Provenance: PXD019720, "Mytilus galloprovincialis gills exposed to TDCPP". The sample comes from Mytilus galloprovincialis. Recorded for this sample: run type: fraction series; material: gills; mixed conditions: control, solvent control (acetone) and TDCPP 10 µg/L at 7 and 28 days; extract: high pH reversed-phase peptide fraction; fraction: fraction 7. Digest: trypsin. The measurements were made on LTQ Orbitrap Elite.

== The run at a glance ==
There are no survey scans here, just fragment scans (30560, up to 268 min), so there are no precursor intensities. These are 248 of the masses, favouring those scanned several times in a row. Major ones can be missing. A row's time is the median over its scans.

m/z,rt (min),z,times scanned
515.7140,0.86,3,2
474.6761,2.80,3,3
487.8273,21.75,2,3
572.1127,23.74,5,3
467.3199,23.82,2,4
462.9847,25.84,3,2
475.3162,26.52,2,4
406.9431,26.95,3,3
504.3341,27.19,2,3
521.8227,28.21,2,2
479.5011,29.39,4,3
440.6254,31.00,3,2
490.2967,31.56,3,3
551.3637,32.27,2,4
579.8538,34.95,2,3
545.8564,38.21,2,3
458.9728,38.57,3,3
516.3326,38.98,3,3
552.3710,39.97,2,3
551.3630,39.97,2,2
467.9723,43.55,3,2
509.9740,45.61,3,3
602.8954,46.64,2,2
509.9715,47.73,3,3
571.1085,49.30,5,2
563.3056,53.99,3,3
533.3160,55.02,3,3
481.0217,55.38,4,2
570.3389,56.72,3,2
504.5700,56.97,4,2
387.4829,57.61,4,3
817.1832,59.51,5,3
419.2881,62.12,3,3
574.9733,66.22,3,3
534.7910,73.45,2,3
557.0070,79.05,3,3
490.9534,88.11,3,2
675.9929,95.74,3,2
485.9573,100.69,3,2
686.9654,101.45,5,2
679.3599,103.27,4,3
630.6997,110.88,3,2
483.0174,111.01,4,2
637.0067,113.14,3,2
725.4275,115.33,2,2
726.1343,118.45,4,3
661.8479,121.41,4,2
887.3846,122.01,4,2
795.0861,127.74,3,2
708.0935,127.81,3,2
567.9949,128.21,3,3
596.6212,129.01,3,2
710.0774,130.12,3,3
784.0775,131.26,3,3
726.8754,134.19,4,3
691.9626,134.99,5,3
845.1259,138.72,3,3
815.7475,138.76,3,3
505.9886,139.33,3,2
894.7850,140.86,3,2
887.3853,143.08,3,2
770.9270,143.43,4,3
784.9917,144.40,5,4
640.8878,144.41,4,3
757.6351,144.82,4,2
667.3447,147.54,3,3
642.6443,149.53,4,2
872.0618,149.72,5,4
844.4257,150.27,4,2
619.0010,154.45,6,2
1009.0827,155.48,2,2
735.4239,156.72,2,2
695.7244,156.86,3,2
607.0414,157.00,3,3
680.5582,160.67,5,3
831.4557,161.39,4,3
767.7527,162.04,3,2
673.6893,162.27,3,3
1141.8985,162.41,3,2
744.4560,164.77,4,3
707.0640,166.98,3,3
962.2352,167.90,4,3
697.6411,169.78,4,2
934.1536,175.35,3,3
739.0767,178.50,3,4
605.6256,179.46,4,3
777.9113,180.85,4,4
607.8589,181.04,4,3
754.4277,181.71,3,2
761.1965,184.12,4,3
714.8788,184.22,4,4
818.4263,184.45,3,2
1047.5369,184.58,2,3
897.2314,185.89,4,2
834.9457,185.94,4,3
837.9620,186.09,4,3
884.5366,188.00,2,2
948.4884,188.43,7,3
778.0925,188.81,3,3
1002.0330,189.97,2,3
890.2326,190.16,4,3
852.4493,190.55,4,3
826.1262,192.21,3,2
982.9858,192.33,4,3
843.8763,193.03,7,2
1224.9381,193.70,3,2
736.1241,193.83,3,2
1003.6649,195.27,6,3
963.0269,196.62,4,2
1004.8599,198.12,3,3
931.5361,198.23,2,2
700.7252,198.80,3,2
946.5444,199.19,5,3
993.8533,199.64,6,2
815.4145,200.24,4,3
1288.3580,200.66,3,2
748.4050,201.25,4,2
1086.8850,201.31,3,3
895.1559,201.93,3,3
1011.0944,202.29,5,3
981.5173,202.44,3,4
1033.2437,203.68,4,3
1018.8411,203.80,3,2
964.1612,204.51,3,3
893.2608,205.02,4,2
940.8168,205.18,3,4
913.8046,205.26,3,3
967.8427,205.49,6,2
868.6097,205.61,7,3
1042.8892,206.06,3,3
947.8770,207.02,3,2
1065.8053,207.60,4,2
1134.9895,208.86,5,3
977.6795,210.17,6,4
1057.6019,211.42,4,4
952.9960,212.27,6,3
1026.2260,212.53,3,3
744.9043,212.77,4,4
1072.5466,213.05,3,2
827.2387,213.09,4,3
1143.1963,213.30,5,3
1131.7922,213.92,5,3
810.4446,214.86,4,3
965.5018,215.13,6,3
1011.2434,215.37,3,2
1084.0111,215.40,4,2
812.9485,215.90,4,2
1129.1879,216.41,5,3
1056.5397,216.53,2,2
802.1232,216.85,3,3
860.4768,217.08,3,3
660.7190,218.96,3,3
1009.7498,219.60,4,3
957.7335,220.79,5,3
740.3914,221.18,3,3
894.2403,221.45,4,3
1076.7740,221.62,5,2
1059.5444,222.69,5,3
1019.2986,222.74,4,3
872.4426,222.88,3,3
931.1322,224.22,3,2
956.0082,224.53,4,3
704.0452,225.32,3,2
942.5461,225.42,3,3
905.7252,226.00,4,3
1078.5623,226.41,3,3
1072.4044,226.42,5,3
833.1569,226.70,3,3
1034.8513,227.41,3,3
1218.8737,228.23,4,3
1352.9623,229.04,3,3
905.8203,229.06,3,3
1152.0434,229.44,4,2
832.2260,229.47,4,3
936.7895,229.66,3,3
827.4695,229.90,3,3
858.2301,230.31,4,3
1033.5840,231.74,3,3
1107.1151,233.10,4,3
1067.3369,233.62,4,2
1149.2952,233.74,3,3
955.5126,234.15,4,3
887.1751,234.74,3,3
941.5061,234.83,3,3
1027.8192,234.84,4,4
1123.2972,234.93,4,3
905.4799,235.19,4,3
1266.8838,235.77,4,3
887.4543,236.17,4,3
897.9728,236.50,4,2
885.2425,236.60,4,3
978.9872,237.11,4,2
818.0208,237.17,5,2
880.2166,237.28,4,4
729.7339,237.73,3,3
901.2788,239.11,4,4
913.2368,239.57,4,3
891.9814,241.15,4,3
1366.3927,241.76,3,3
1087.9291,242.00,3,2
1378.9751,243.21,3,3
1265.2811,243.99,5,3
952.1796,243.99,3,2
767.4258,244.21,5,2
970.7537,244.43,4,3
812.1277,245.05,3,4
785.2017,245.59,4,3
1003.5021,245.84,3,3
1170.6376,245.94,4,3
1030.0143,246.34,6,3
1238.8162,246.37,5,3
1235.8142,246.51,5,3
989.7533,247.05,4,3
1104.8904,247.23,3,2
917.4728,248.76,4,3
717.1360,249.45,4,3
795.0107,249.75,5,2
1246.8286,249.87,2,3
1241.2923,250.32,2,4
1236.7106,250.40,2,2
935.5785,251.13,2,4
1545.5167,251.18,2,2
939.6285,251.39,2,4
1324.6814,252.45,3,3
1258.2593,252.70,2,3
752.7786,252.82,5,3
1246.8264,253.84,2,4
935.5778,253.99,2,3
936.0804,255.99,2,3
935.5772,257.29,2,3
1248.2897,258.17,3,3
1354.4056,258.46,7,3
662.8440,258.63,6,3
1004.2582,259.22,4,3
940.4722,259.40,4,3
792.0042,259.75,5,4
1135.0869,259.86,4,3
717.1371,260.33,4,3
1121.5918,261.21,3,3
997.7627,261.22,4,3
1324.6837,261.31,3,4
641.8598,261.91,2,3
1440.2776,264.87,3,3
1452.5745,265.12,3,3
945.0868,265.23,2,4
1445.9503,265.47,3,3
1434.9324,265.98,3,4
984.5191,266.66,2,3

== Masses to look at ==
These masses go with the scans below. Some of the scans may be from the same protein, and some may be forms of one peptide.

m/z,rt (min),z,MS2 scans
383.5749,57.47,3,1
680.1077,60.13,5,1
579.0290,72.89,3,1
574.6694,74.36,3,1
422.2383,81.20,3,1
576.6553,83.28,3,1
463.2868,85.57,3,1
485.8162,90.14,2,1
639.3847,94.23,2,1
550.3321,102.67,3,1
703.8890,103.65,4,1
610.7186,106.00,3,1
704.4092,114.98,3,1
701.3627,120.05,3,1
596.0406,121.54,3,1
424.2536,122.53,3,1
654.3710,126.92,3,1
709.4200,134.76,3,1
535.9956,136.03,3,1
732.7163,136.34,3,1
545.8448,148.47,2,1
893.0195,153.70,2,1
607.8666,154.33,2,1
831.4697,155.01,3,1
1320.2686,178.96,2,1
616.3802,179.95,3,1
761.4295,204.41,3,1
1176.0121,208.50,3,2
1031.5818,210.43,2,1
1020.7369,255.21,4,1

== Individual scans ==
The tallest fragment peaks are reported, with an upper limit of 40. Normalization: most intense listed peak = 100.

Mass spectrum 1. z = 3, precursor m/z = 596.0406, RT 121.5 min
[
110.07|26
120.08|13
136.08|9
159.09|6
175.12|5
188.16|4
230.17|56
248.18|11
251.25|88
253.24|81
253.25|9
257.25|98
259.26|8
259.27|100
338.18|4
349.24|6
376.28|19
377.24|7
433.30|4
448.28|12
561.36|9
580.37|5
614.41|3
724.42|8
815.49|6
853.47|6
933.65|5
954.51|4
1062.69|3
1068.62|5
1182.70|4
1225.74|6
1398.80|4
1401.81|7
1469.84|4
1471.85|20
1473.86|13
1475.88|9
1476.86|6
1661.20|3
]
Fragment annotation:
m/z 120.08: immonium F
m/z 136.08: immonium Y
m/z 230.17: tag ion
m/z 349.24: a1
m/z 376.28: y1
m/z 377.24: b1
m/z 448.28: b2
m/z 561.36: b3
m/z 724.42: b4
m/z 853.47: b5
m/z 933.65: y4
m/z 954.51: b6
m/z 1062.69: y5
m/z 1225.74: y6
Candidate: (+229.16)-FAIYETVK(+229.16)K(+229.16)
Estimated confidence: confident
Not ruled out: -
Protein: Solute carrier family 25 (Mitochondrial dicarboxylate transporter), member 10 (MGAL_10B061948, A0A8B6BRX3)

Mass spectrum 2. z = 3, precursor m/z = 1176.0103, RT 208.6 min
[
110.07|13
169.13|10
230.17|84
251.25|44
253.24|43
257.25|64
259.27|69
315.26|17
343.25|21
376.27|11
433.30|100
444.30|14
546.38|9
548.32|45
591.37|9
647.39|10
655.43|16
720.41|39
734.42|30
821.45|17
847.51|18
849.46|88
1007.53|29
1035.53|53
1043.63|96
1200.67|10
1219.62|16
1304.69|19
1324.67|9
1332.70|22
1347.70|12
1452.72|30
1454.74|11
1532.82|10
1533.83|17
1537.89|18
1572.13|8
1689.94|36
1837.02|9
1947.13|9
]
Fragment annotation:
m/z 230.17: tag ion
m/z 315.26: a1
m/z 343.25: b1
m/z 376.27: y1
m/z 433.30: y2
m/z 444.30: b2
m/z 548.32: y3
m/z 591.37: b3
m/z 647.39: y4
m/z 655.43: PSIK(+229.16) internal
m/z 720.41: b4
m/z 734.42: y5
m/z 847.51: y6
m/z 849.46: b5
m/z 1007.53: a6
m/z 1035.53: b6
m/z 1043.63: y8
m/z 1219.62: b8
m/z 1332.70: b9
Candidate: (+229.16)-ITFEEWPSIK(+229.16)PTTPLGQVPVLSVN(+0.98)GK(+229.16)
Estimated confidence: confident
Not ruled out: -
Protein: Prostaglandin-H2 D-isomerase / glutathione transferase (MGAL_10B070244, A0A8B6FMJ0)

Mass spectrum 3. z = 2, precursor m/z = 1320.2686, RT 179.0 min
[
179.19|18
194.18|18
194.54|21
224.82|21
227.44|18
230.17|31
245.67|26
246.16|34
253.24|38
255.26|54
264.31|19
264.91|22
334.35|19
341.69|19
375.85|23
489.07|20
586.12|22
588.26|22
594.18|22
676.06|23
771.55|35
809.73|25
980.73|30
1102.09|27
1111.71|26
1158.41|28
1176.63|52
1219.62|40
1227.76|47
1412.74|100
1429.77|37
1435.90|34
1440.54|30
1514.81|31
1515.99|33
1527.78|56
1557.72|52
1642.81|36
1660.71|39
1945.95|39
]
Fragment annotation:
m/z 230.17: tag ion
m/z 246.16: y2
m/z 771.55: b3
m/z 1176.63: y12
m/z 1227.76: b7
m/z 1412.74: y14
m/z 1527.78: y15
m/z 1642.81: y16
Candidate: (+229.16)-K(+229.16)IALLDDHVALAFAGLTADAR
Estimated confidence: fairly confident
Not ruled out: -
Protein: Proteasome subunit alpha type (MGAL_10B051070, A0A8B6HUT7)

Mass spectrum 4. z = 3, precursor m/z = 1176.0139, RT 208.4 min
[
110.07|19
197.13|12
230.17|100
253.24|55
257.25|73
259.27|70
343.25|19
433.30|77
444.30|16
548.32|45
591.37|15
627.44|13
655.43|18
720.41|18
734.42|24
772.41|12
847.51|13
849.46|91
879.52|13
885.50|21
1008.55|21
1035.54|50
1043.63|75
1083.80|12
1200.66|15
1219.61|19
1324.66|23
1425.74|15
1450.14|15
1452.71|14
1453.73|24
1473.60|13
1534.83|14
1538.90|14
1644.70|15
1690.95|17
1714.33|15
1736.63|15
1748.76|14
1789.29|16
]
Same precursor as scan 2 and at about the same time. The peaks in common include scan 2's b5, b6, b8, y2, y3, y5, y6 and y8.
Fragment annotation:
m/z 197.13: VP internal
m/z 230.17: tag ion
m/z 343.25: b1
m/z 433.30: y2
m/z 444.30: b2
m/z 548.32: y3
m/z 591.37: b3
m/z 655.43: PSIK(+229.16) internal
m/z 720.41: b4
m/z 734.42: y5
m/z 847.51: y6
m/z 849.46: b5
m/z 885.50: b11-NH3(2+)
m/z 1035.54: b6
m/z 1043.63: y8
m/z 1219.61: b8
Candidate: (+229.16)-ITFEEWPSIK(+229.16)PTTPLGQVPVLSVN(+0.98)GK(+229.16)
Estimated confidence: fairly confident
Not ruled out: -
Protein: Prostaglandin-H2 D-isomerase / glutathione transferase (MGAL_10B070244, A0A8B6FMJ0)

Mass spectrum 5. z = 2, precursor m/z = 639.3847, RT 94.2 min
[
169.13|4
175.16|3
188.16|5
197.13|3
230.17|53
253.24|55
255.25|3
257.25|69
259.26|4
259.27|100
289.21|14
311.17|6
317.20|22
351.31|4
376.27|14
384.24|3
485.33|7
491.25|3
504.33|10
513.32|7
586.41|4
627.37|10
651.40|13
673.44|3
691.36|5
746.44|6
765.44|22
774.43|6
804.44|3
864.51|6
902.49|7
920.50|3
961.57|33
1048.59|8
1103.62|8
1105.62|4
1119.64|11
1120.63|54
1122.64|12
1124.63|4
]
Fragment annotation:
m/z 230.17: tag ion
m/z 289.21: a1
m/z 311.17: PVN internal
m/z 317.20: b1
m/z 376.27: y1
m/z 485.33: a3
m/z 504.33: y2
m/z 513.32: b3
m/z 627.37: b4
m/z 651.40: y3
m/z 746.44: a5
m/z 765.44: y4
m/z 774.43: b5
m/z 864.51: y5
m/z 902.49: b6
m/z 961.57: y6
Candidate: (+229.16)-SPVNFQK(+229.16)
Estimated confidence: confident
Not ruled out: -
Protein: Transgelin-like protein-6 (A0A0K0YB42)

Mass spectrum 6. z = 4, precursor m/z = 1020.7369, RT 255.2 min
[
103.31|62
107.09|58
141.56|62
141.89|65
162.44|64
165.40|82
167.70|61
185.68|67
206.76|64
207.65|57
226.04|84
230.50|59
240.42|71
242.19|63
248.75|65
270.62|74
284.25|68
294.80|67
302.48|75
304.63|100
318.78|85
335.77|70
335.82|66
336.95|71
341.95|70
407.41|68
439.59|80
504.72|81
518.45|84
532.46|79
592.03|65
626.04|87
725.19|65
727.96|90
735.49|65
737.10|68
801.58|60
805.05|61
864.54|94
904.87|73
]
Fragment annotation: no assignments
Candidate: none found

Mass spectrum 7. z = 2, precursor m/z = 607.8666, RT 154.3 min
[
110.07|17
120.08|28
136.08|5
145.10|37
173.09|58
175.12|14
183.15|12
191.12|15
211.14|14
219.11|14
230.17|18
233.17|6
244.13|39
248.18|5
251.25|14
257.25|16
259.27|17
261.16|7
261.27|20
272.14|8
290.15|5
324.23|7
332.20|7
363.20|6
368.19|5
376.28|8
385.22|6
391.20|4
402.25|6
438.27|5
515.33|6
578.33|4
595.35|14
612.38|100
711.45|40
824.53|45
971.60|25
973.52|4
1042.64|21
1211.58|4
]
Fragment annotation:
m/z 120.08: immonium F
m/z 145.10: a2
m/z 173.09: b2
m/z 175.12: y1
m/z 183.15: PI-CO internal
m/z 191.12: AF-CO internal
m/z 211.14: PI internal
m/z 219.11: AF internal
m/z 233.17: FL-CO internal
m/z 244.13: b3
m/z 261.16: FL internal
m/z 272.14: y2-NH3
m/z 290.15: AAF internal
m/z 324.23: PIL internal
m/z 332.20: AFL internal
m/z 363.20: a4
m/z 385.22: y3-NH3
m/z 391.20: b4
m/z 402.25: y3
m/z 438.27: PILN internal
m/z 515.33: y4
m/z 595.35: y5-NH3
m/z 612.38: y5
m/z 711.45: y6
m/z 824.53: y7
m/z 971.60: y8
m/z 1042.64: y9
Candidate: TAAFLVPILNR
Estimated confidence: confident
Not ruled out: -
Protein: RNA helicase (MGAL_10B055358, A0A8B6C6W9)

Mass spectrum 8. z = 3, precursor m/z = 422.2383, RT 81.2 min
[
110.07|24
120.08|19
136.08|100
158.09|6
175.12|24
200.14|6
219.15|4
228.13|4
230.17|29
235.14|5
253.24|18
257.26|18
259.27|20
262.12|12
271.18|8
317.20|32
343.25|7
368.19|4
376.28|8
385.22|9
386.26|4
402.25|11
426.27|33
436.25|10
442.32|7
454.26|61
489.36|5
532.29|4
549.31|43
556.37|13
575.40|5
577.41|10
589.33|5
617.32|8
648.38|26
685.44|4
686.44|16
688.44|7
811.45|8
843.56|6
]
Fragment annotation:
m/z 110.07: immonium H
m/z 120.08: immonium F
m/z 136.08: immonium Y
m/z 158.09: y1-NH3
m/z 175.12: y1
m/z 200.14: NL-CO internal
m/z 228.13: NL internal
m/z 230.17: tag ion
m/z 262.12: FN internal
m/z 271.18: y2-NH3
m/z 317.20: b1
m/z 385.22: y3-NH3
m/z 402.25: y3
m/z 426.27: a2
m/z 436.25: b2-H2O
m/z 454.26: b2
m/z 532.29: y4-NH3
m/z 549.31: y4
m/z 589.33: a3
m/z 617.32: b3
m/z 648.38: y5
m/z 811.45: y6
Candidate: (+229.16)-SHYVFNLR
Estimated confidence: confident
Not ruled out: -
Protein: Dynein axonemal heavy chain 7 (MGAL_10B016039, A0A8B6FCI2)

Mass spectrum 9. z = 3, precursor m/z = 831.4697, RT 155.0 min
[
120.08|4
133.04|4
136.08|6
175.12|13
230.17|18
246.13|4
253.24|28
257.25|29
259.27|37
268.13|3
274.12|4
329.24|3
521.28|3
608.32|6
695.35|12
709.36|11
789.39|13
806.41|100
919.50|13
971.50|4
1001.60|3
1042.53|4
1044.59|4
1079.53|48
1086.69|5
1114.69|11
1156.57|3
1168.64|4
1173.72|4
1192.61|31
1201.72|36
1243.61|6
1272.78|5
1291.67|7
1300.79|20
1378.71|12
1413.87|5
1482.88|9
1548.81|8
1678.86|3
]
Fragment annotation:
m/z 120.08: immonium F
m/z 133.04: immonium C(cam)
m/z 175.12: y1
m/z 230.17: tag ion
m/z 246.13: IC(+57.02)-CO internal
m/z 274.12: IC(+57.02) internal
m/z 329.24: b1
m/z 521.28: y4
m/z 608.32: y5
m/z 709.36: y6
m/z 789.39: y7-NH3
m/z 806.41: y7
m/z 919.50: y8
m/z 1001.60: b5
m/z 1079.53: y9
m/z 1086.69: a6
m/z 1114.69: b6
m/z 1173.72: a7
m/z 1192.61: y10
m/z 1201.72: b7
m/z 1272.78: a8
m/z 1291.67: y11
m/z 1300.79: b8
m/z 1378.71: y12
m/z 1413.87: b9
m/z 1548.81: y14
Candidate: (+229.16)-VK(+229.16)EEGLSVIC(+57.02)IPTSFQAR
Estimated confidence: confident
Not ruled out: -
Protein: Ribose-5-phosphate isomerase (MGAL_10B033314, A0A8B6FAZ7)

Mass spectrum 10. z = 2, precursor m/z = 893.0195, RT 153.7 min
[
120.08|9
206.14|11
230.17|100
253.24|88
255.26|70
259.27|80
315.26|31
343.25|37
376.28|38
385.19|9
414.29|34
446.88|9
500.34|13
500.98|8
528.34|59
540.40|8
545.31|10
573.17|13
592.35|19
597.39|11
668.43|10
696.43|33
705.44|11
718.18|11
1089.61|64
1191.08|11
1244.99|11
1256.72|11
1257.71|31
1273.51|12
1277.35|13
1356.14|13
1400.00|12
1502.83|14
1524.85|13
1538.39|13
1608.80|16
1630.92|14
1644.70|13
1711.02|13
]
Fragment annotation:
m/z 230.17: tag ion
m/z 315.26: a1
m/z 343.25: b1
m/z 376.28: y1
m/z 385.19: PTW internal
m/z 414.29: b2
m/z 500.34: a3
m/z 528.34: b3
m/z 545.31: y7(2+)
m/z 592.35: y3
m/z 668.43: a5
m/z 696.43: b5
m/z 705.44: y4
m/z 1089.61: y7
m/z 1257.71: y9
Candidate: (+229.16)-LANPAPTWLTDK(+229.16)
Estimated confidence: confident
Not ruled out: -
Protein: Dynein axonemal heavy chain 7 (MGAL_10B016039, A0A8B6FCI2)

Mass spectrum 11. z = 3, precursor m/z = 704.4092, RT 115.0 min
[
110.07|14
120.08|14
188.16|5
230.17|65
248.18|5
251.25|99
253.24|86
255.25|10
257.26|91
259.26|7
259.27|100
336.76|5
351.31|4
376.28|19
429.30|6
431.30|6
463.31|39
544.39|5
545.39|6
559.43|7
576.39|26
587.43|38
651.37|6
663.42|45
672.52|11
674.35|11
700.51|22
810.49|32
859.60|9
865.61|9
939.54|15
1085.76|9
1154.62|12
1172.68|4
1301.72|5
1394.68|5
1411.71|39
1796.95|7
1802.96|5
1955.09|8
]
Fragment annotation:
m/z 120.08: immonium F
m/z 230.17: tag ion
m/z 376.28: y1
m/z 463.31: y2
m/z 559.43: a1
m/z 576.39: y3
m/z 587.43: b1
m/z 651.37: b7(2+)
m/z 663.42: y4
m/z 672.52: a2
m/z 700.51: b2
m/z 810.49: y5
m/z 939.54: y6
m/z 1154.62: y8
m/z 1172.68: b6
m/z 1301.72: b7
m/z 1394.68: y10-NH3
m/z 1411.71: y10
Candidate: (+229.16)-K(+229.16)IPC(+57.02)SQEFSLSK(+229.16)
Estimated confidence: confident
Not ruled out: -
Protein: Dynein axonemal heavy chain 7 (MGAL_10B016039, A0A8B6FCI2)

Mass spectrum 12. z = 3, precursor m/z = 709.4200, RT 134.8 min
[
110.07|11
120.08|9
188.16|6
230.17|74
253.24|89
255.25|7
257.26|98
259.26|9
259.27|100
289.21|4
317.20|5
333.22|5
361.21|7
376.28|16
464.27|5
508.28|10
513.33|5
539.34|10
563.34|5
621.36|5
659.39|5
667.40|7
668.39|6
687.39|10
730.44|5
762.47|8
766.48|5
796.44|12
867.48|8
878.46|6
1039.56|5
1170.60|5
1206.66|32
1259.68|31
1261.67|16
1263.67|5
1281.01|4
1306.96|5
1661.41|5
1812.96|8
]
Fragment annotation:
m/z 120.08: immonium F
m/z 230.17: tag ion
m/z 289.21: a1
m/z 317.20: b1
m/z 376.28: y1
m/z 464.27: b2
m/z 563.34: b3
m/z 667.40: y4
m/z 730.44: b9(2+)
m/z 796.44: y5
m/z 867.48: y6
m/z 1206.66: y9
Candidate: (+229.16)-SFVK(+229.16)PEIAEGFSK(+229.16)
Estimated confidence: confident
Not ruled out: -
Protein: Serine/threonine-protein phosphatase 2A activator (MGAL_10B049526, A0A8B6CTL4)

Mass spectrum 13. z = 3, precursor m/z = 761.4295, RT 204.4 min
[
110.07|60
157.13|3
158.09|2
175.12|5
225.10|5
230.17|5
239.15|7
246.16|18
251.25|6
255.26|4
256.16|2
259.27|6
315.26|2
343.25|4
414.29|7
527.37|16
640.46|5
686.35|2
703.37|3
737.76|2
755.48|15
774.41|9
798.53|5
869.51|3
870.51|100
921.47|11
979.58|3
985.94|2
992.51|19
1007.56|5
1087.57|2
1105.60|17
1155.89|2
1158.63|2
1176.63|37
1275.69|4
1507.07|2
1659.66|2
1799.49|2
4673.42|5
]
Against scan 3, the neutral mass is about 357.26 Da lighter. The peaks in common include scan 3's y2 and y12. Moved by the same mass: that scan's b3 to 414.29 (b2 here), b7 to 870.51 (b6 here).
Fragment annotation:
m/z 110.07: immonium H
m/z 158.09: y1-NH3
m/z 175.12: y1
m/z 230.17: tag ion
m/z 246.16: y2
m/z 256.16: ALA internal
m/z 315.26: a1
m/z 343.25: b1
m/z 414.29: b2
m/z 527.37: b3
m/z 640.46: b4
m/z 686.35: y7-NH3
m/z 703.37: y7
m/z 755.48: b5
m/z 774.41: y8
m/z 870.51: b6
m/z 921.47: y9
m/z 979.58: a7
m/z 992.51: y10
m/z 1007.56: b7
m/z 1105.60: y11
m/z 1158.63: y12-H2O
m/z 1176.63: y12
m/z 1275.69: y13
Candidate: (+229.16)-IALLDDHVALAFAGLTADAR
Estimated confidence: confident
Not ruled out: -
Protein: Proteasome subunit alpha type (MGAL_10B051070, A0A8B6HUT7)

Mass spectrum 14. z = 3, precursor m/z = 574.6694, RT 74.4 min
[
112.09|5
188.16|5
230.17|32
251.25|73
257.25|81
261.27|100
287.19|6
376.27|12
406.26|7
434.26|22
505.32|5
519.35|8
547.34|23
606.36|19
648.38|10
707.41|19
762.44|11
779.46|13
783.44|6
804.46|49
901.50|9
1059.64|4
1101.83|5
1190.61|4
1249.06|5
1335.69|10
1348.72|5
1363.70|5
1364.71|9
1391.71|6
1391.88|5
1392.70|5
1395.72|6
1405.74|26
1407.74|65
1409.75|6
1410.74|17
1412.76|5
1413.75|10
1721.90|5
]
Fragment annotation:
m/z 112.09: immonium R-NH3
m/z 230.17: tag ion
m/z 287.19: b1
m/z 376.27: y1
m/z 406.26: a2
m/z 434.26: b2
m/z 505.32: y2
m/z 519.35: a3
m/z 547.34: b3
m/z 606.36: y3
m/z 648.38: b4
m/z 707.41: y4
m/z 804.46: y5
m/z 901.50: b6-NH3
Candidate: (+229.16)-GFITNRPTTEK(+229.16)
Estimated confidence: confident
Not ruled out: -
Protein: Tyrosine-protein kinase ephrin type A/B receptor-like domain-containing protein (MGAL_10B024072, A0A8B6FCM7)

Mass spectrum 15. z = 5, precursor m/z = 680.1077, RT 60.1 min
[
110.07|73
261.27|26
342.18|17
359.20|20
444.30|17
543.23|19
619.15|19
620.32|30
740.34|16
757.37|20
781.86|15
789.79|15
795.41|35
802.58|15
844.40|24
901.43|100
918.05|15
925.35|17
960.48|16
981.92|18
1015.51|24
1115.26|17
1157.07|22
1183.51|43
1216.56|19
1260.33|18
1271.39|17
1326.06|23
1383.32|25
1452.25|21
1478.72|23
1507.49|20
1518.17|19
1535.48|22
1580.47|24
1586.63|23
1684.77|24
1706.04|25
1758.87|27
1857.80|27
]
Fragment annotation:
m/z 110.07: immonium H
m/z 342.18: y3-NH3
m/z 359.20: y3
m/z 620.32: y5
m/z 740.34: y6-NH3
m/z 757.37: y6
m/z 795.41: b5
m/z 844.40: y7
m/z 901.43: y8
m/z 1183.51: y21(2+)
m/z 1216.56: y11
Candidate: (+229.16)-HSHGFHVHQYGDTSNSC(+57.02)DSLGSHFNPSR
Estimated confidence: fairly confident
Not ruled out: -
Protein: Superoxide dismutase, Cu-Zn family (MGAL_10B006249, A0A8B6H5V4)

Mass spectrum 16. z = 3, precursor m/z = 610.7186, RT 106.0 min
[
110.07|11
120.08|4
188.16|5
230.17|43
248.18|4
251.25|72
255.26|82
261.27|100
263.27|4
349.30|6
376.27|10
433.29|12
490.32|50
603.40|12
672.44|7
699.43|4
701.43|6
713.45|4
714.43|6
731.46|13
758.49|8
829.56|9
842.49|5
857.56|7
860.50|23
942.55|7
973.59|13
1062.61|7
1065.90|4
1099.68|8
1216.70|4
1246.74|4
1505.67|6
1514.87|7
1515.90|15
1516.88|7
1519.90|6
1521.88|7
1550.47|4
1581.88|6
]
Fragment annotation:
m/z 230.17: tag ion
m/z 376.27: y1
m/z 433.29: y2
m/z 490.32: y3
m/z 603.40: y4
m/z 699.43: b9(2+)
m/z 714.43: y5-NH3
m/z 731.46: y5
m/z 758.49: b3
m/z 829.56: a4
m/z 842.49: y6-H2O
m/z 857.56: b4
m/z 860.50: y6
m/z 973.59: y7
m/z 1099.68: b6
Candidate: (+229.16)-GK(+229.16)NVIEQLGGK(+229.16)
Estimated confidence: confident
Not ruled out: -
Protein: V-type H+-transporting ATPase subunit H (MGAL_10B022895, A0A8B6BLE3)

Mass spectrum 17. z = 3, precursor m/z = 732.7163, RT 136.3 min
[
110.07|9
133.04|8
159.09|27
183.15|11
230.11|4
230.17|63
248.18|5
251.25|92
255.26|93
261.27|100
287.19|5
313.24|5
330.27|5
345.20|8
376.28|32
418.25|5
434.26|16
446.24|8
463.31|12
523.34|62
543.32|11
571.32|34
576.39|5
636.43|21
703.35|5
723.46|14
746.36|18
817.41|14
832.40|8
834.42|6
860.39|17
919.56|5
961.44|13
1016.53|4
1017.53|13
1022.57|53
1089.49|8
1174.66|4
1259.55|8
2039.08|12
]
Fragment annotation:
m/z 110.07: immonium H
m/z 133.04: immonium C(cam)
m/z 159.09: immonium W
m/z 230.17: tag ion
m/z 287.19: b1
m/z 376.28: y1
m/z 434.26: b2
m/z 523.34: y2
m/z 543.32: a3
m/z 571.32: b3
m/z 636.43: y3
m/z 832.40: a5
m/z 860.39: b5
m/z 919.56: y5
m/z 961.44: b6
m/z 1089.49: b7
Candidate: (+229.16)-GFHC(+57.02)ETQSTWPIFK(+229.16)
Estimated confidence: confident
Not ruled out: -
Protein: Eukaryotic translation initiation factor 3 subunit B (MGAL_10B008945, A0A8B6GEQ8)
Probably mixed in: (+229.16)-DTWNAK(+229.16)PSDFLSK(+229.16) (3+, m/z 732.75): b2 446.24, y2 463.31, y3 576.39, y4 723.46, b4 746.36, b5 817.41, y7 1022.57, b6 1174.66

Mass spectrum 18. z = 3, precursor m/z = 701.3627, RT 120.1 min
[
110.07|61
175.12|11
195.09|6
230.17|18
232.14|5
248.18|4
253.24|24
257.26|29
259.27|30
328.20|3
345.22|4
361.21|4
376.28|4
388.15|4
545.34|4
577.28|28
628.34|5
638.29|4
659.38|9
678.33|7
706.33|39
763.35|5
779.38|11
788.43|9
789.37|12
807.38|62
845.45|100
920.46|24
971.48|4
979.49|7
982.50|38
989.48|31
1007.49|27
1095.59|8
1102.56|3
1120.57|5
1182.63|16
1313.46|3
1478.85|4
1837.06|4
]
Fragment annotation:
m/z 110.07: immonium H
m/z 175.12: y1
m/z 195.09: HG internal
m/z 230.17: tag ion
m/z 232.14: y2
m/z 328.20: y3-NH3
m/z 345.22: y3
m/z 361.21: b1
m/z 388.15: GENS internal
m/z 545.34: y5
m/z 577.28: b3
m/z 659.38: y6
m/z 678.33: a4
m/z 706.33: b4
m/z 779.38: a5
m/z 788.43: y7
m/z 789.37: b5-H2O
m/z 807.38: b5
m/z 845.45: y8
m/z 920.46: b6
m/z 979.49: a7
m/z 982.50: y9
m/z 989.48: b7-H2O
m/z 1007.49: b7
m/z 1095.59: y10
m/z 1102.56: b8-H2O
m/z 1120.57: b8
m/z 1182.63: y11
Candidate: (+229.16)-MTDETISLHGENSLIGR
Estimated confidence: confident
Not ruled out: -
Protein: Superoxide dismutase, Cu-Zn family (MGAL_10B006249, A0A8B6H5V4)

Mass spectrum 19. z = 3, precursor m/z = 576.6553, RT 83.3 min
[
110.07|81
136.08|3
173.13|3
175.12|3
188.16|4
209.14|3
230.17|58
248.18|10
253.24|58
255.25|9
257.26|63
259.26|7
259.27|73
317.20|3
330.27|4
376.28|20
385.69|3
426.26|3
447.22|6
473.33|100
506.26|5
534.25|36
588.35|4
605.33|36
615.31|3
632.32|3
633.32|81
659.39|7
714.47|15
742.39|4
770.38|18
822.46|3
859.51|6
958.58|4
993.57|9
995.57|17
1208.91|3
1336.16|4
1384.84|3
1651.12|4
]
Fragment annotation:
m/z 110.07: immonium H
m/z 230.17: tag ion
m/z 376.28: y1
m/z 385.69: b5(2+)
m/z 447.22: b2
m/z 473.33: y2
m/z 506.26: a3
m/z 534.25: b3
m/z 588.35: y3
m/z 605.33: a4
m/z 615.31: b4-H2O
m/z 633.32: b4
m/z 659.39: y4
m/z 742.39: a5
m/z 770.38: b5
m/z 859.51: y6
m/z 958.58: y7
Candidate: (+229.16)-GC(+57.02)SVHVSIADPK(+229.16)
Estimated confidence: confident
Not ruled out: -
Protein: RRM domain-containing protein (MGAL_10B040980, A0A8B6CAQ7)

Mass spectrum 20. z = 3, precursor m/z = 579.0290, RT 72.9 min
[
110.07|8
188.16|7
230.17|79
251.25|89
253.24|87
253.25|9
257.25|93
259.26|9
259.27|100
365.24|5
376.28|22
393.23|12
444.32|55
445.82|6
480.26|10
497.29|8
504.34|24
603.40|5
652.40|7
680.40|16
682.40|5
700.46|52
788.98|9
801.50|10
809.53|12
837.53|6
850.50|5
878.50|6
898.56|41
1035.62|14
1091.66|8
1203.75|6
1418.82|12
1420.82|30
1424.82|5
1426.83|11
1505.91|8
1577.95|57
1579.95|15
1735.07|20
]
Fragment annotation:
m/z 230.17: tag ion
m/z 365.24: a1
m/z 376.28: y1
m/z 393.23: b1
m/z 480.26: b2
m/z 504.34: y2
m/z 603.40: y3
m/z 680.40: b8(2+)
m/z 700.46: y4
m/z 801.50: y5
m/z 809.53: a3
m/z 837.53: b3
m/z 898.56: y6
m/z 1035.62: b5
m/z 1735.07: parent
Candidate: (+229.16)-YSK(+229.16)PTPVQK(+229.16)
Estimated confidence: confident
Not ruled out: -
Protein: RNA helicase (MGAL_10B055358, A0A8B6C6W9)

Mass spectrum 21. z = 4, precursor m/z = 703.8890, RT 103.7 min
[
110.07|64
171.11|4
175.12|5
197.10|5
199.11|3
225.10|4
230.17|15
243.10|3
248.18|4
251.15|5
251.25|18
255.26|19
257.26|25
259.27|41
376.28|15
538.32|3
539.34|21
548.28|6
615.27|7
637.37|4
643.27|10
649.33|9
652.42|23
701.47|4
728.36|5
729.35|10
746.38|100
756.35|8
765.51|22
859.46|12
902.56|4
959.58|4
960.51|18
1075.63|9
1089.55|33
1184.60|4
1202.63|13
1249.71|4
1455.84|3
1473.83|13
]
Fragment annotation:
m/z 110.07: immonium H
m/z 171.11: PT-CO internal
m/z 175.12: y1
m/z 197.10: SH-CO internal
m/z 199.11: PT internal
m/z 225.10: SH internal
m/z 230.17: tag ion
m/z 251.15: HL internal
m/z 538.32: b5(2+)
m/z 548.28: y5
m/z 637.37: b7(2+)
m/z 649.33: y6
m/z 701.47: b2
m/z 728.36: y7-H2O
m/z 729.35: y7-NH3
m/z 746.38: y7
m/z 859.46: y8
m/z 960.51: y9
m/z 1075.63: b5
m/z 1089.55: y10
m/z 1202.63: y11
m/z 1455.84: b9-H2O
Candidate: (+229.16)-K(+229.16)NPYNPTLSHLETIPTTTGNR
Estimated confidence: confident
Not ruled out: -
Protein: Delta(14)-sterol reductase (MGAL_10B007128, A0A8B6EUR7)

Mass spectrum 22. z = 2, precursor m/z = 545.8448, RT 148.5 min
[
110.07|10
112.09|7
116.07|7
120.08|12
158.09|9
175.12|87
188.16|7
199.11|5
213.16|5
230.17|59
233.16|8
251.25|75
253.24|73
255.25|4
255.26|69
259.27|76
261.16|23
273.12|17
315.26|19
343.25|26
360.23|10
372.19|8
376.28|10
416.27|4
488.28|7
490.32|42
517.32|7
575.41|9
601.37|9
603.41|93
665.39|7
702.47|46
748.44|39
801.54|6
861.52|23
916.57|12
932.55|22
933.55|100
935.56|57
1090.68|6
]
Fragment annotation:
m/z 112.09: immonium R-NH3
m/z 120.08: immonium F
m/z 158.09: y1-NH3
m/z 175.12: y1
m/z 230.17: tag ion
m/z 273.12: y2-NH3
m/z 315.26: a1
m/z 343.25: b1
m/z 360.23: FLV internal
m/z 372.19: y3-NH3
m/z 488.28: y4
m/z 490.32: b2
m/z 575.41: a3
m/z 601.37: y5
m/z 603.41: b3
m/z 702.47: b4
m/z 748.44: y6
m/z 801.54: b5
m/z 916.57: b6
m/z 1090.68: parent
Candidate: (+229.16)-LFLVVDR
Estimated confidence: confident
Not ruled out: -
Protein: Dynein axonemal heavy chain 7 (MGAL_10B016039, A0A8B6FCI2)

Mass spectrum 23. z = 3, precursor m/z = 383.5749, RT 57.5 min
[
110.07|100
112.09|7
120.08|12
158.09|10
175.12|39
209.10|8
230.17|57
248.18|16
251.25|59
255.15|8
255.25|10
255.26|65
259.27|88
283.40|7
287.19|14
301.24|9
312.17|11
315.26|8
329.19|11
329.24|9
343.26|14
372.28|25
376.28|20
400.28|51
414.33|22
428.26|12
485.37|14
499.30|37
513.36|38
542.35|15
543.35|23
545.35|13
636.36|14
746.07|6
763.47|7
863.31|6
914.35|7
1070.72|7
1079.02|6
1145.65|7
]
Fragment annotation:
m/z 110.07: immonium H
m/z 112.09: immonium R-NH3
m/z 158.09: y1-NH3
m/z 175.12: y1
m/z 209.10: HA internal
m/z 230.17: tag ion
m/z 255.15: y2-NH3
m/z 287.19: b1
m/z 312.17: y3-NH3
m/z 329.19: y3
m/z 372.28: a2
m/z 400.28: b2
m/z 428.26: y4
m/z 485.37: a3
m/z 499.30: y5
m/z 513.36: b3
m/z 636.36: y6
Candidate: (+229.16)-GIIHAVGPR
Estimated confidence: confident
Not ruled out: -
Protein: E3 ubiquitin-protein ligase (MGAL_10B089463, A0A8B6FUW0)

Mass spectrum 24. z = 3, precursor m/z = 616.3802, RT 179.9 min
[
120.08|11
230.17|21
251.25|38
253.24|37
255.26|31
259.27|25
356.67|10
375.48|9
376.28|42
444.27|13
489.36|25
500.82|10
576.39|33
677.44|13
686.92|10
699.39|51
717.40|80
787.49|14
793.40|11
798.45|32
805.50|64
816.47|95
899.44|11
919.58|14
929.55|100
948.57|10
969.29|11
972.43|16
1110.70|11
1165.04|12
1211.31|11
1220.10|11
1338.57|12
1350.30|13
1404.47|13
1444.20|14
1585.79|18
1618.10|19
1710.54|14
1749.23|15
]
Fragment annotation:
m/z 230.17: tag ion
m/z 376.28: y1
m/z 444.27: b2
m/z 489.36: y2
m/z 576.39: y3
m/z 677.44: y4
m/z 699.39: b5-H2O
m/z 717.40: b5
m/z 787.49: y6-H2O
m/z 798.45: b6-H2O
m/z 805.50: y6
m/z 816.47: b6
m/z 929.55: b7
Candidate: (+229.16)-DVVSSVIIGATSIK(+229.16)
Estimated confidence: confident
Not ruled out: -
Protein: NADP-dependent oxidoreductase domain-containing protein (MGAL_10B063621, A0A8B6GN13)

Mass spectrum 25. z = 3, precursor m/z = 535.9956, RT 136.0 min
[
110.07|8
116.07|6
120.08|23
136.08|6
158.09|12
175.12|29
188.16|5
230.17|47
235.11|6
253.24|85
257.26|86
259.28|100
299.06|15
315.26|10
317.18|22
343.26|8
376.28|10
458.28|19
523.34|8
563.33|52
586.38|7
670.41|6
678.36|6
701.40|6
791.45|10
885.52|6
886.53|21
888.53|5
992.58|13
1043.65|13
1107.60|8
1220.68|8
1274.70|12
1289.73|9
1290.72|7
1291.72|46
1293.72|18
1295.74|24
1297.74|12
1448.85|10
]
Fragment annotation:
m/z 120.08: immonium F
m/z 158.09: y1-NH3
m/z 175.12: y1
m/z 230.17: tag ion
m/z 315.26: a1
m/z 343.26: b1
m/z 458.28: b2
m/z 563.33: y4
m/z 586.38: DK(+229.16)L internal
m/z 678.36: y5
m/z 701.40: DK(+229.16)LD internal
m/z 791.45: y6
m/z 1043.65: b5
Candidate: (+229.16)-IDK(+229.16)LDFQLR
Estimated confidence: confident
Not ruled out: -
Protein: Uncharacterized protein (MGAL_10B048308, A0A8B6EZ72)

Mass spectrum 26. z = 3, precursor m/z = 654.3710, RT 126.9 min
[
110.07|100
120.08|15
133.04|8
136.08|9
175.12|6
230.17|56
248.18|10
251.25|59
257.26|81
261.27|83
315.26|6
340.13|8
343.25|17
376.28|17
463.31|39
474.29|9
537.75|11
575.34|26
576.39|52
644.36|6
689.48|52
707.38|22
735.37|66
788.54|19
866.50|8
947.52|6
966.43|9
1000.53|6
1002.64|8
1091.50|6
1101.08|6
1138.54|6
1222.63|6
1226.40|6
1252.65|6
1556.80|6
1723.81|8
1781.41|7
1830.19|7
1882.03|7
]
Fragment annotation:
m/z 110.07: immonium H
m/z 133.04: immonium C(cam)
m/z 230.17: tag ion
m/z 315.26: a1
m/z 340.13: HSD internal
m/z 343.25: b1
m/z 376.28: y1
m/z 463.31: y2
m/z 474.29: b2
m/z 537.75: b7(2+)
m/z 575.34: b3
m/z 576.39: y3
m/z 689.48: y4
m/z 707.38: a4
m/z 735.37: b4
m/z 788.54: y5
m/z 1002.64: y7
Candidate: (+229.16)-LMTC(+57.02)HSDVVLLSK(+229.16)
Estimated confidence: confident
Not ruled out: -
Protein: Gasdermin pore forming domain-containing protein (MGAL_10B018591, A0A8B6CLD1)

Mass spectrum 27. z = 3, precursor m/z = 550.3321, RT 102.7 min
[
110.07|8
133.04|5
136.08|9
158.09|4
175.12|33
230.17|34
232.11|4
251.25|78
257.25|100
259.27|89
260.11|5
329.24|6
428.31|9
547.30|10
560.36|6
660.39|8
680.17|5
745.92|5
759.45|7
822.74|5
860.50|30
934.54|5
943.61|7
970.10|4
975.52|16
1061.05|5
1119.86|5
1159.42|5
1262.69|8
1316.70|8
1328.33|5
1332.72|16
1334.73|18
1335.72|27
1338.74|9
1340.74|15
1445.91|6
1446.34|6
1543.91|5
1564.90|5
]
Fragment annotation:
m/z 133.04: immonium C(cam)
m/z 158.09: y1-NH3
m/z 175.12: y1
m/z 230.17: tag ion
m/z 547.30: y4
m/z 660.39: y5
m/z 759.45: y6
m/z 860.50: y7
m/z 975.52: y8
Candidate: (+229.16)-SK(+229.16)DTVLC(+57.02)VIR
Estimated confidence: confident
Not ruled out: -
Protein: Gasdermin pore forming domain-containing protein (MGAL_10B018591, A0A8B6CLD1)

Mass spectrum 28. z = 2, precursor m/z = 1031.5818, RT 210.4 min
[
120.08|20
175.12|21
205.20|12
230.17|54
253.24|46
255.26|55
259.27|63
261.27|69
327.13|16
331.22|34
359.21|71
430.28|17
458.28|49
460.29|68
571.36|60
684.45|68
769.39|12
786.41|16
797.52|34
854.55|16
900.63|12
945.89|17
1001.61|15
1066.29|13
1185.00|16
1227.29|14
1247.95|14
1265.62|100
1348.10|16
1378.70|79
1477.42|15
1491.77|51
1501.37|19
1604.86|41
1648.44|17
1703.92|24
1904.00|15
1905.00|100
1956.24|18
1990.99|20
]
Fragment annotation:
m/z 120.08: immonium F
m/z 175.12: y1
m/z 230.17: tag ion
m/z 327.13: PND internal
m/z 331.22: a1
m/z 359.21: b1
m/z 430.28: a2
m/z 458.28: b2
m/z 460.29: y4
m/z 571.36: b3
m/z 684.45: b4
m/z 769.39: y7-NH3
m/z 786.41: y7
m/z 797.52: b5
m/z 854.55: b6
m/z 1001.61: b7
m/z 1265.62: y11
m/z 1378.70: y12
m/z 1491.77: y13
m/z 1604.86: y14
m/z 1703.92: y15
Candidate: (+229.16)-EVILIGFFQPNDALTR
Estimated confidence: confident
Not ruled out: -
Protein: Mannose-1-phosphate guanylyltransferase (MGAL_10B027712, A0A8B6DB59)

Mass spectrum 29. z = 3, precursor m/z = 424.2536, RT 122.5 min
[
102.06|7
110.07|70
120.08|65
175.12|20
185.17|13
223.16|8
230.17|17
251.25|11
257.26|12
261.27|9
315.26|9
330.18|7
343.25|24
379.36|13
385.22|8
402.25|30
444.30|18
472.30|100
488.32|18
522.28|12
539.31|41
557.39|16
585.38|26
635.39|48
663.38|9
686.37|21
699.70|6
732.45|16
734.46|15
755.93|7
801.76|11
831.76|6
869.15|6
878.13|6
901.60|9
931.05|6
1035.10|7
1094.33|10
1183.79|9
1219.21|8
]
Fragment annotation:
m/z 102.06: immonium E
m/z 110.07: immonium H
m/z 120.08: immonium F
m/z 175.12: y1
m/z 230.17: tag ion
m/z 315.26: a1
m/z 343.25: b1
m/z 385.22: y3-NH3
m/z 402.25: y3
m/z 444.30: a2
m/z 472.30: b2
m/z 522.28: y4-NH3
m/z 539.31: y4
m/z 557.39: a3
m/z 585.38: b3
m/z 686.37: y5
m/z 732.45: b4
Candidate: (+229.16)-LEIFHLNR
Estimated confidence: confident
Not ruled out: -
Protein: Deleted in malignant brain tumors 1 protein (MGAL_10B091595, A0A8B6G338)

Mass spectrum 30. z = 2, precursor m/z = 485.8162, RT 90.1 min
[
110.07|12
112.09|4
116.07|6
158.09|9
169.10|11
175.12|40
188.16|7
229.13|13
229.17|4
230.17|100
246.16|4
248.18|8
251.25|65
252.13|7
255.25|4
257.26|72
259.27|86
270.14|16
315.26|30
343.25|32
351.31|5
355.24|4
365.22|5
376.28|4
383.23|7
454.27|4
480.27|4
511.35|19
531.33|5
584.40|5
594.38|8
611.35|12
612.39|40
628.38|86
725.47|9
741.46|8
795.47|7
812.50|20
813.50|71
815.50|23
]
Fragment annotation:
m/z 112.09: immonium R-NH3
m/z 158.09: y1-NH3
m/z 175.12: y1
m/z 229.13: y2-NH3
m/z 230.17: tag ion
m/z 246.16: y2
m/z 252.13: PAT-H2O internal
m/z 270.14: PAT internal
m/z 315.26: a1
m/z 343.25: b1
m/z 383.23: PATL internal
m/z 454.27: PATLA internal
m/z 511.35: b3
m/z 531.33: y5
m/z 584.40: a4
m/z 594.38: b4-H2O
m/z 611.35: y6-NH3
m/z 612.39: b4
m/z 628.38: y6
m/z 725.47: b5
Candidate: (+229.16)-LPATLAR
Estimated confidence: confident
Not ruled out: -
Protein: Chromodomain-helicase-DNA-binding protein 4 (MGAL_10B093480, A0A8B6G4I7)

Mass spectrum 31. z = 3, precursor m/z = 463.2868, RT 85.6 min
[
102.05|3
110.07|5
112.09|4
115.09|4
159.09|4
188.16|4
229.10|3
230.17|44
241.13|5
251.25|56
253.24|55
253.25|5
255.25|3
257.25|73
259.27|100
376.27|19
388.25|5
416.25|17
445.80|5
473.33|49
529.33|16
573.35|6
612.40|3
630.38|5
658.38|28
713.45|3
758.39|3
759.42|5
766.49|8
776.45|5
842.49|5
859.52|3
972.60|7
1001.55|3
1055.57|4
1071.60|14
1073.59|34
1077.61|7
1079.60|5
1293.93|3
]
Fragment annotation:
m/z 102.05: immonium E
m/z 112.09: immonium R-NH3
m/z 159.09: immonium W
m/z 230.17: tag ion
m/z 376.27: y1
m/z 388.25: a1
m/z 416.25: b1
m/z 473.33: y2
m/z 529.33: b2
m/z 612.40: y3-NH3
m/z 630.38: a3
m/z 658.38: b3
m/z 713.45: y4-NH3
m/z 759.42: b4
m/z 842.49: y5-NH3
m/z 859.52: y5
m/z 972.60: y6
Candidate: (+229.16)-WLETRPK(+229.16)
Estimated confidence: confident
Not ruled out: -
Protein: Prostaglandin-H2 D-isomerase / glutathione transferase (MGAL_10B070244, A0A8B6FMJ0)

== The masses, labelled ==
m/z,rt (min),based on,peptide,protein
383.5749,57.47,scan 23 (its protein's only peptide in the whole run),(+229.16)-GIIHAVGPR,E3 ubiquitin-protein ligase (A0A8B6FUW0) (rests on one peptide)
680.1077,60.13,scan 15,(+229.16)-HSHGFHVHQYGDTSNSC(+57.02)DSLGSHFNPSR,"Superoxide dismutase, Cu-Zn family (A0A8B6H5V4)"
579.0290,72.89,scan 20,(+229.16)-YSK(+229.16)PTPVQK(+229.16),RNA helicase (A0A8B6C6W9)
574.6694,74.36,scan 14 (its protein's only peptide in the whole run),(+229.16)-GFITNRPTTEK(+229.16),Tyrosine-protein kinase ephrin type A/B receptor-like domain-containing protein (A0A8B6FCM7) (rests on one peptide)
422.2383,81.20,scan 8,(+229.16)-SHYVFNLR,Dynein axonemal heavy chain 7 (A0A8B6FCI2)
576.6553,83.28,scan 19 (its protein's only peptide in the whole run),(+229.16)-GC(+57.02)SVHVSIADPK(+229.16),RRM domain-containing protein (A0A8B6CAQ7) (rests on one peptide)
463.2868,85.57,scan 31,(+229.16)-WLETRPK(+229.16),Prostaglandin-H2 D-isomerase / glutathione transferase (A0A8B6FMJ0)
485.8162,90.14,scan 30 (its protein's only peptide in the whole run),(+229.16)-LPATLAR,Chromodomain-helicase-DNA-binding protein 4 (A0A8B6G4I7) (rests on one peptide)
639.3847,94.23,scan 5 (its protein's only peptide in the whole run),(+229.16)-SPVNFQK(+229.16),Transgelin-like protein-6 (A0A0K0YB42) (rests on one peptide)
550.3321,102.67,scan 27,(+229.16)-SK(+229.16)DTVLC(+57.02)VIR,Gasdermin pore forming domain-containing protein (A0A8B6CLD1)
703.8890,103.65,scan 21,(+229.16)-K(+229.16)NPYNPTLSHLETIPTTTGNR,Delta(14)-sterol reductase (A0A8B6EUR7)
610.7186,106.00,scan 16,(+229.16)-GK(+229.16)NVIEQLGGK(+229.16),V-type H+-transporting ATPase subunit H (A0A8B6BLE3)
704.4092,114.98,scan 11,(+229.16)-K(+229.16)IPC(+57.02)SQEFSLSK(+229.16),Dynein axonemal heavy chain 7 (A0A8B6FCI2)
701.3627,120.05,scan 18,(+229.16)-MTDETISLHGENSLIGR,"Superoxide dismutase, Cu-Zn family (A0A8B6H5V4)"
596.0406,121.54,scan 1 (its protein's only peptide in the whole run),(+229.16)-FAIYETVK(+229.16)K(+229.16),"Solute carrier family 25 (Mitochondrial dicarboxylate transporter), member 10 (A0A8B6BRX3) (rests on one peptide)"
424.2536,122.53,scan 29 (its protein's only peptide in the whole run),(+229.16)-LEIFHLNR,Deleted in malignant brain tumors 1 protein (A0A8B6G338) (rests on one peptide)
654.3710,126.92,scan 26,(+229.16)-LMTC(+57.02)HSDVVLLSK(+229.16),Gasdermin pore forming domain-containing protein (A0A8B6CLD1)
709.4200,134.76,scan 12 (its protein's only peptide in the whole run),(+229.16)-SFVK(+229.16)PEIAEGFSK(+229.16),Serine/threonine-protein phosphatase 2A activator (A0A8B6CTL4) (rests on one peptide)
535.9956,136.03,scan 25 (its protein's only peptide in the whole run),(+229.16)-IDK(+229.16)LDFQLR,Uncharacterized protein (A0A8B6EZ72) (rests on one peptide)
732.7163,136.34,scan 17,(+229.16)-GFHC(+57.02)ETQSTWPIFK(+229.16),Eukaryotic translation initiation factor 3 subunit B (A0A8B6GEQ8)
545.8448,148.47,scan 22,(+229.16)-LFLVVDR,Dynein axonemal heavy chain 7 (A0A8B6FCI2)
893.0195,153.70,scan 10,(+229.16)-LANPAPTWLTDK(+229.16),Dynein axonemal heavy chain 7 (A0A8B6FCI2)
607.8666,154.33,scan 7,TAAFLVPILNR,RNA helicase (A0A8B6C6W9)
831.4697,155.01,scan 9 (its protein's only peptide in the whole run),(+229.16)-VK(+229.16)EEGLSVIC(+57.02)IPTSFQAR,Ribose-5-phosphate isomerase (A0A8B6FAZ7) (rests on one peptide)
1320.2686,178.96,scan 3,(+229.16)-K(+229.16)IALLDDHVALAFAGLTADAR,Proteasome subunit alpha type (A0A8B6HUT7)
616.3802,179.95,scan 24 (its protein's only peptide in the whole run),(+229.16)-DVVSSVIIGATSIK(+229.16),NADP-dependent oxidoreductase domain-containing protein (A0A8B6GN13) (rests on one peptide)
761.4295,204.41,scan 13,(+229.16)-IALLDDHVALAFAGLTADAR,Proteasome subunit alpha type (A0A8B6HUT7)
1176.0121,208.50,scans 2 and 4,(+229.16)-ITFEEWPSIK(+229.16)PTTPLGQVPVLSVN(+0.98)GK(+229.16),Prostaglandin-H2 D-isomerase / glutathione transferase (A0A8B6FMJ0)
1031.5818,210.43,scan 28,(+229.16)-EVILIGFFQPNDALTR,Mannose-1-phosphate guanylyltransferase (A0A8B6DB59)
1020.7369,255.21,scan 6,unlabelled,-

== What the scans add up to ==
- Scans 2, 4 and 31: 2 peptides of Prostaglandin-H2 D-isomerase / glutathione transferase (MGAL_10B070244, A0A8B6FMJ0). These scans cover residues 34-59 and 196-202 of its 205 residues.
- Scans 3 and 13: 2 peptides of Proteasome subunit alpha type (MGAL_10B051070, A0A8B6HUT7). These scans cover residues 63-83 of its 249 residues.
- Scans 7 and 20: 2 peptides of RNA helicase (MGAL_10B055358, A0A8B6C6W9). These scans cover residues 368-376 and 399-409 of its 820 residues.
- Scans 8, 10, 11 and 22: 4 peptides of Dynein axonemal heavy chain 7 (MGAL_10B016039, A0A8B6FCI2). These scans cover residues 996-1002, 2147-2154, 2921-2932 and 3296-3307 of its 4006 residues.
- Scans 15 and 18: 2 peptides of Superoxide dismutase, Cu-Zn family (MGAL_10B006249, A0A8B6H5V4). These scans cover residues 196-223 and 254-270 of its 423 residues.
- Scans 26 and 27: 2 peptides of Gasdermin pore forming domain-containing protein (MGAL_10B018591, A0A8B6CLD1). These scans cover residues 243-252 and 390-402 of its 525 residues.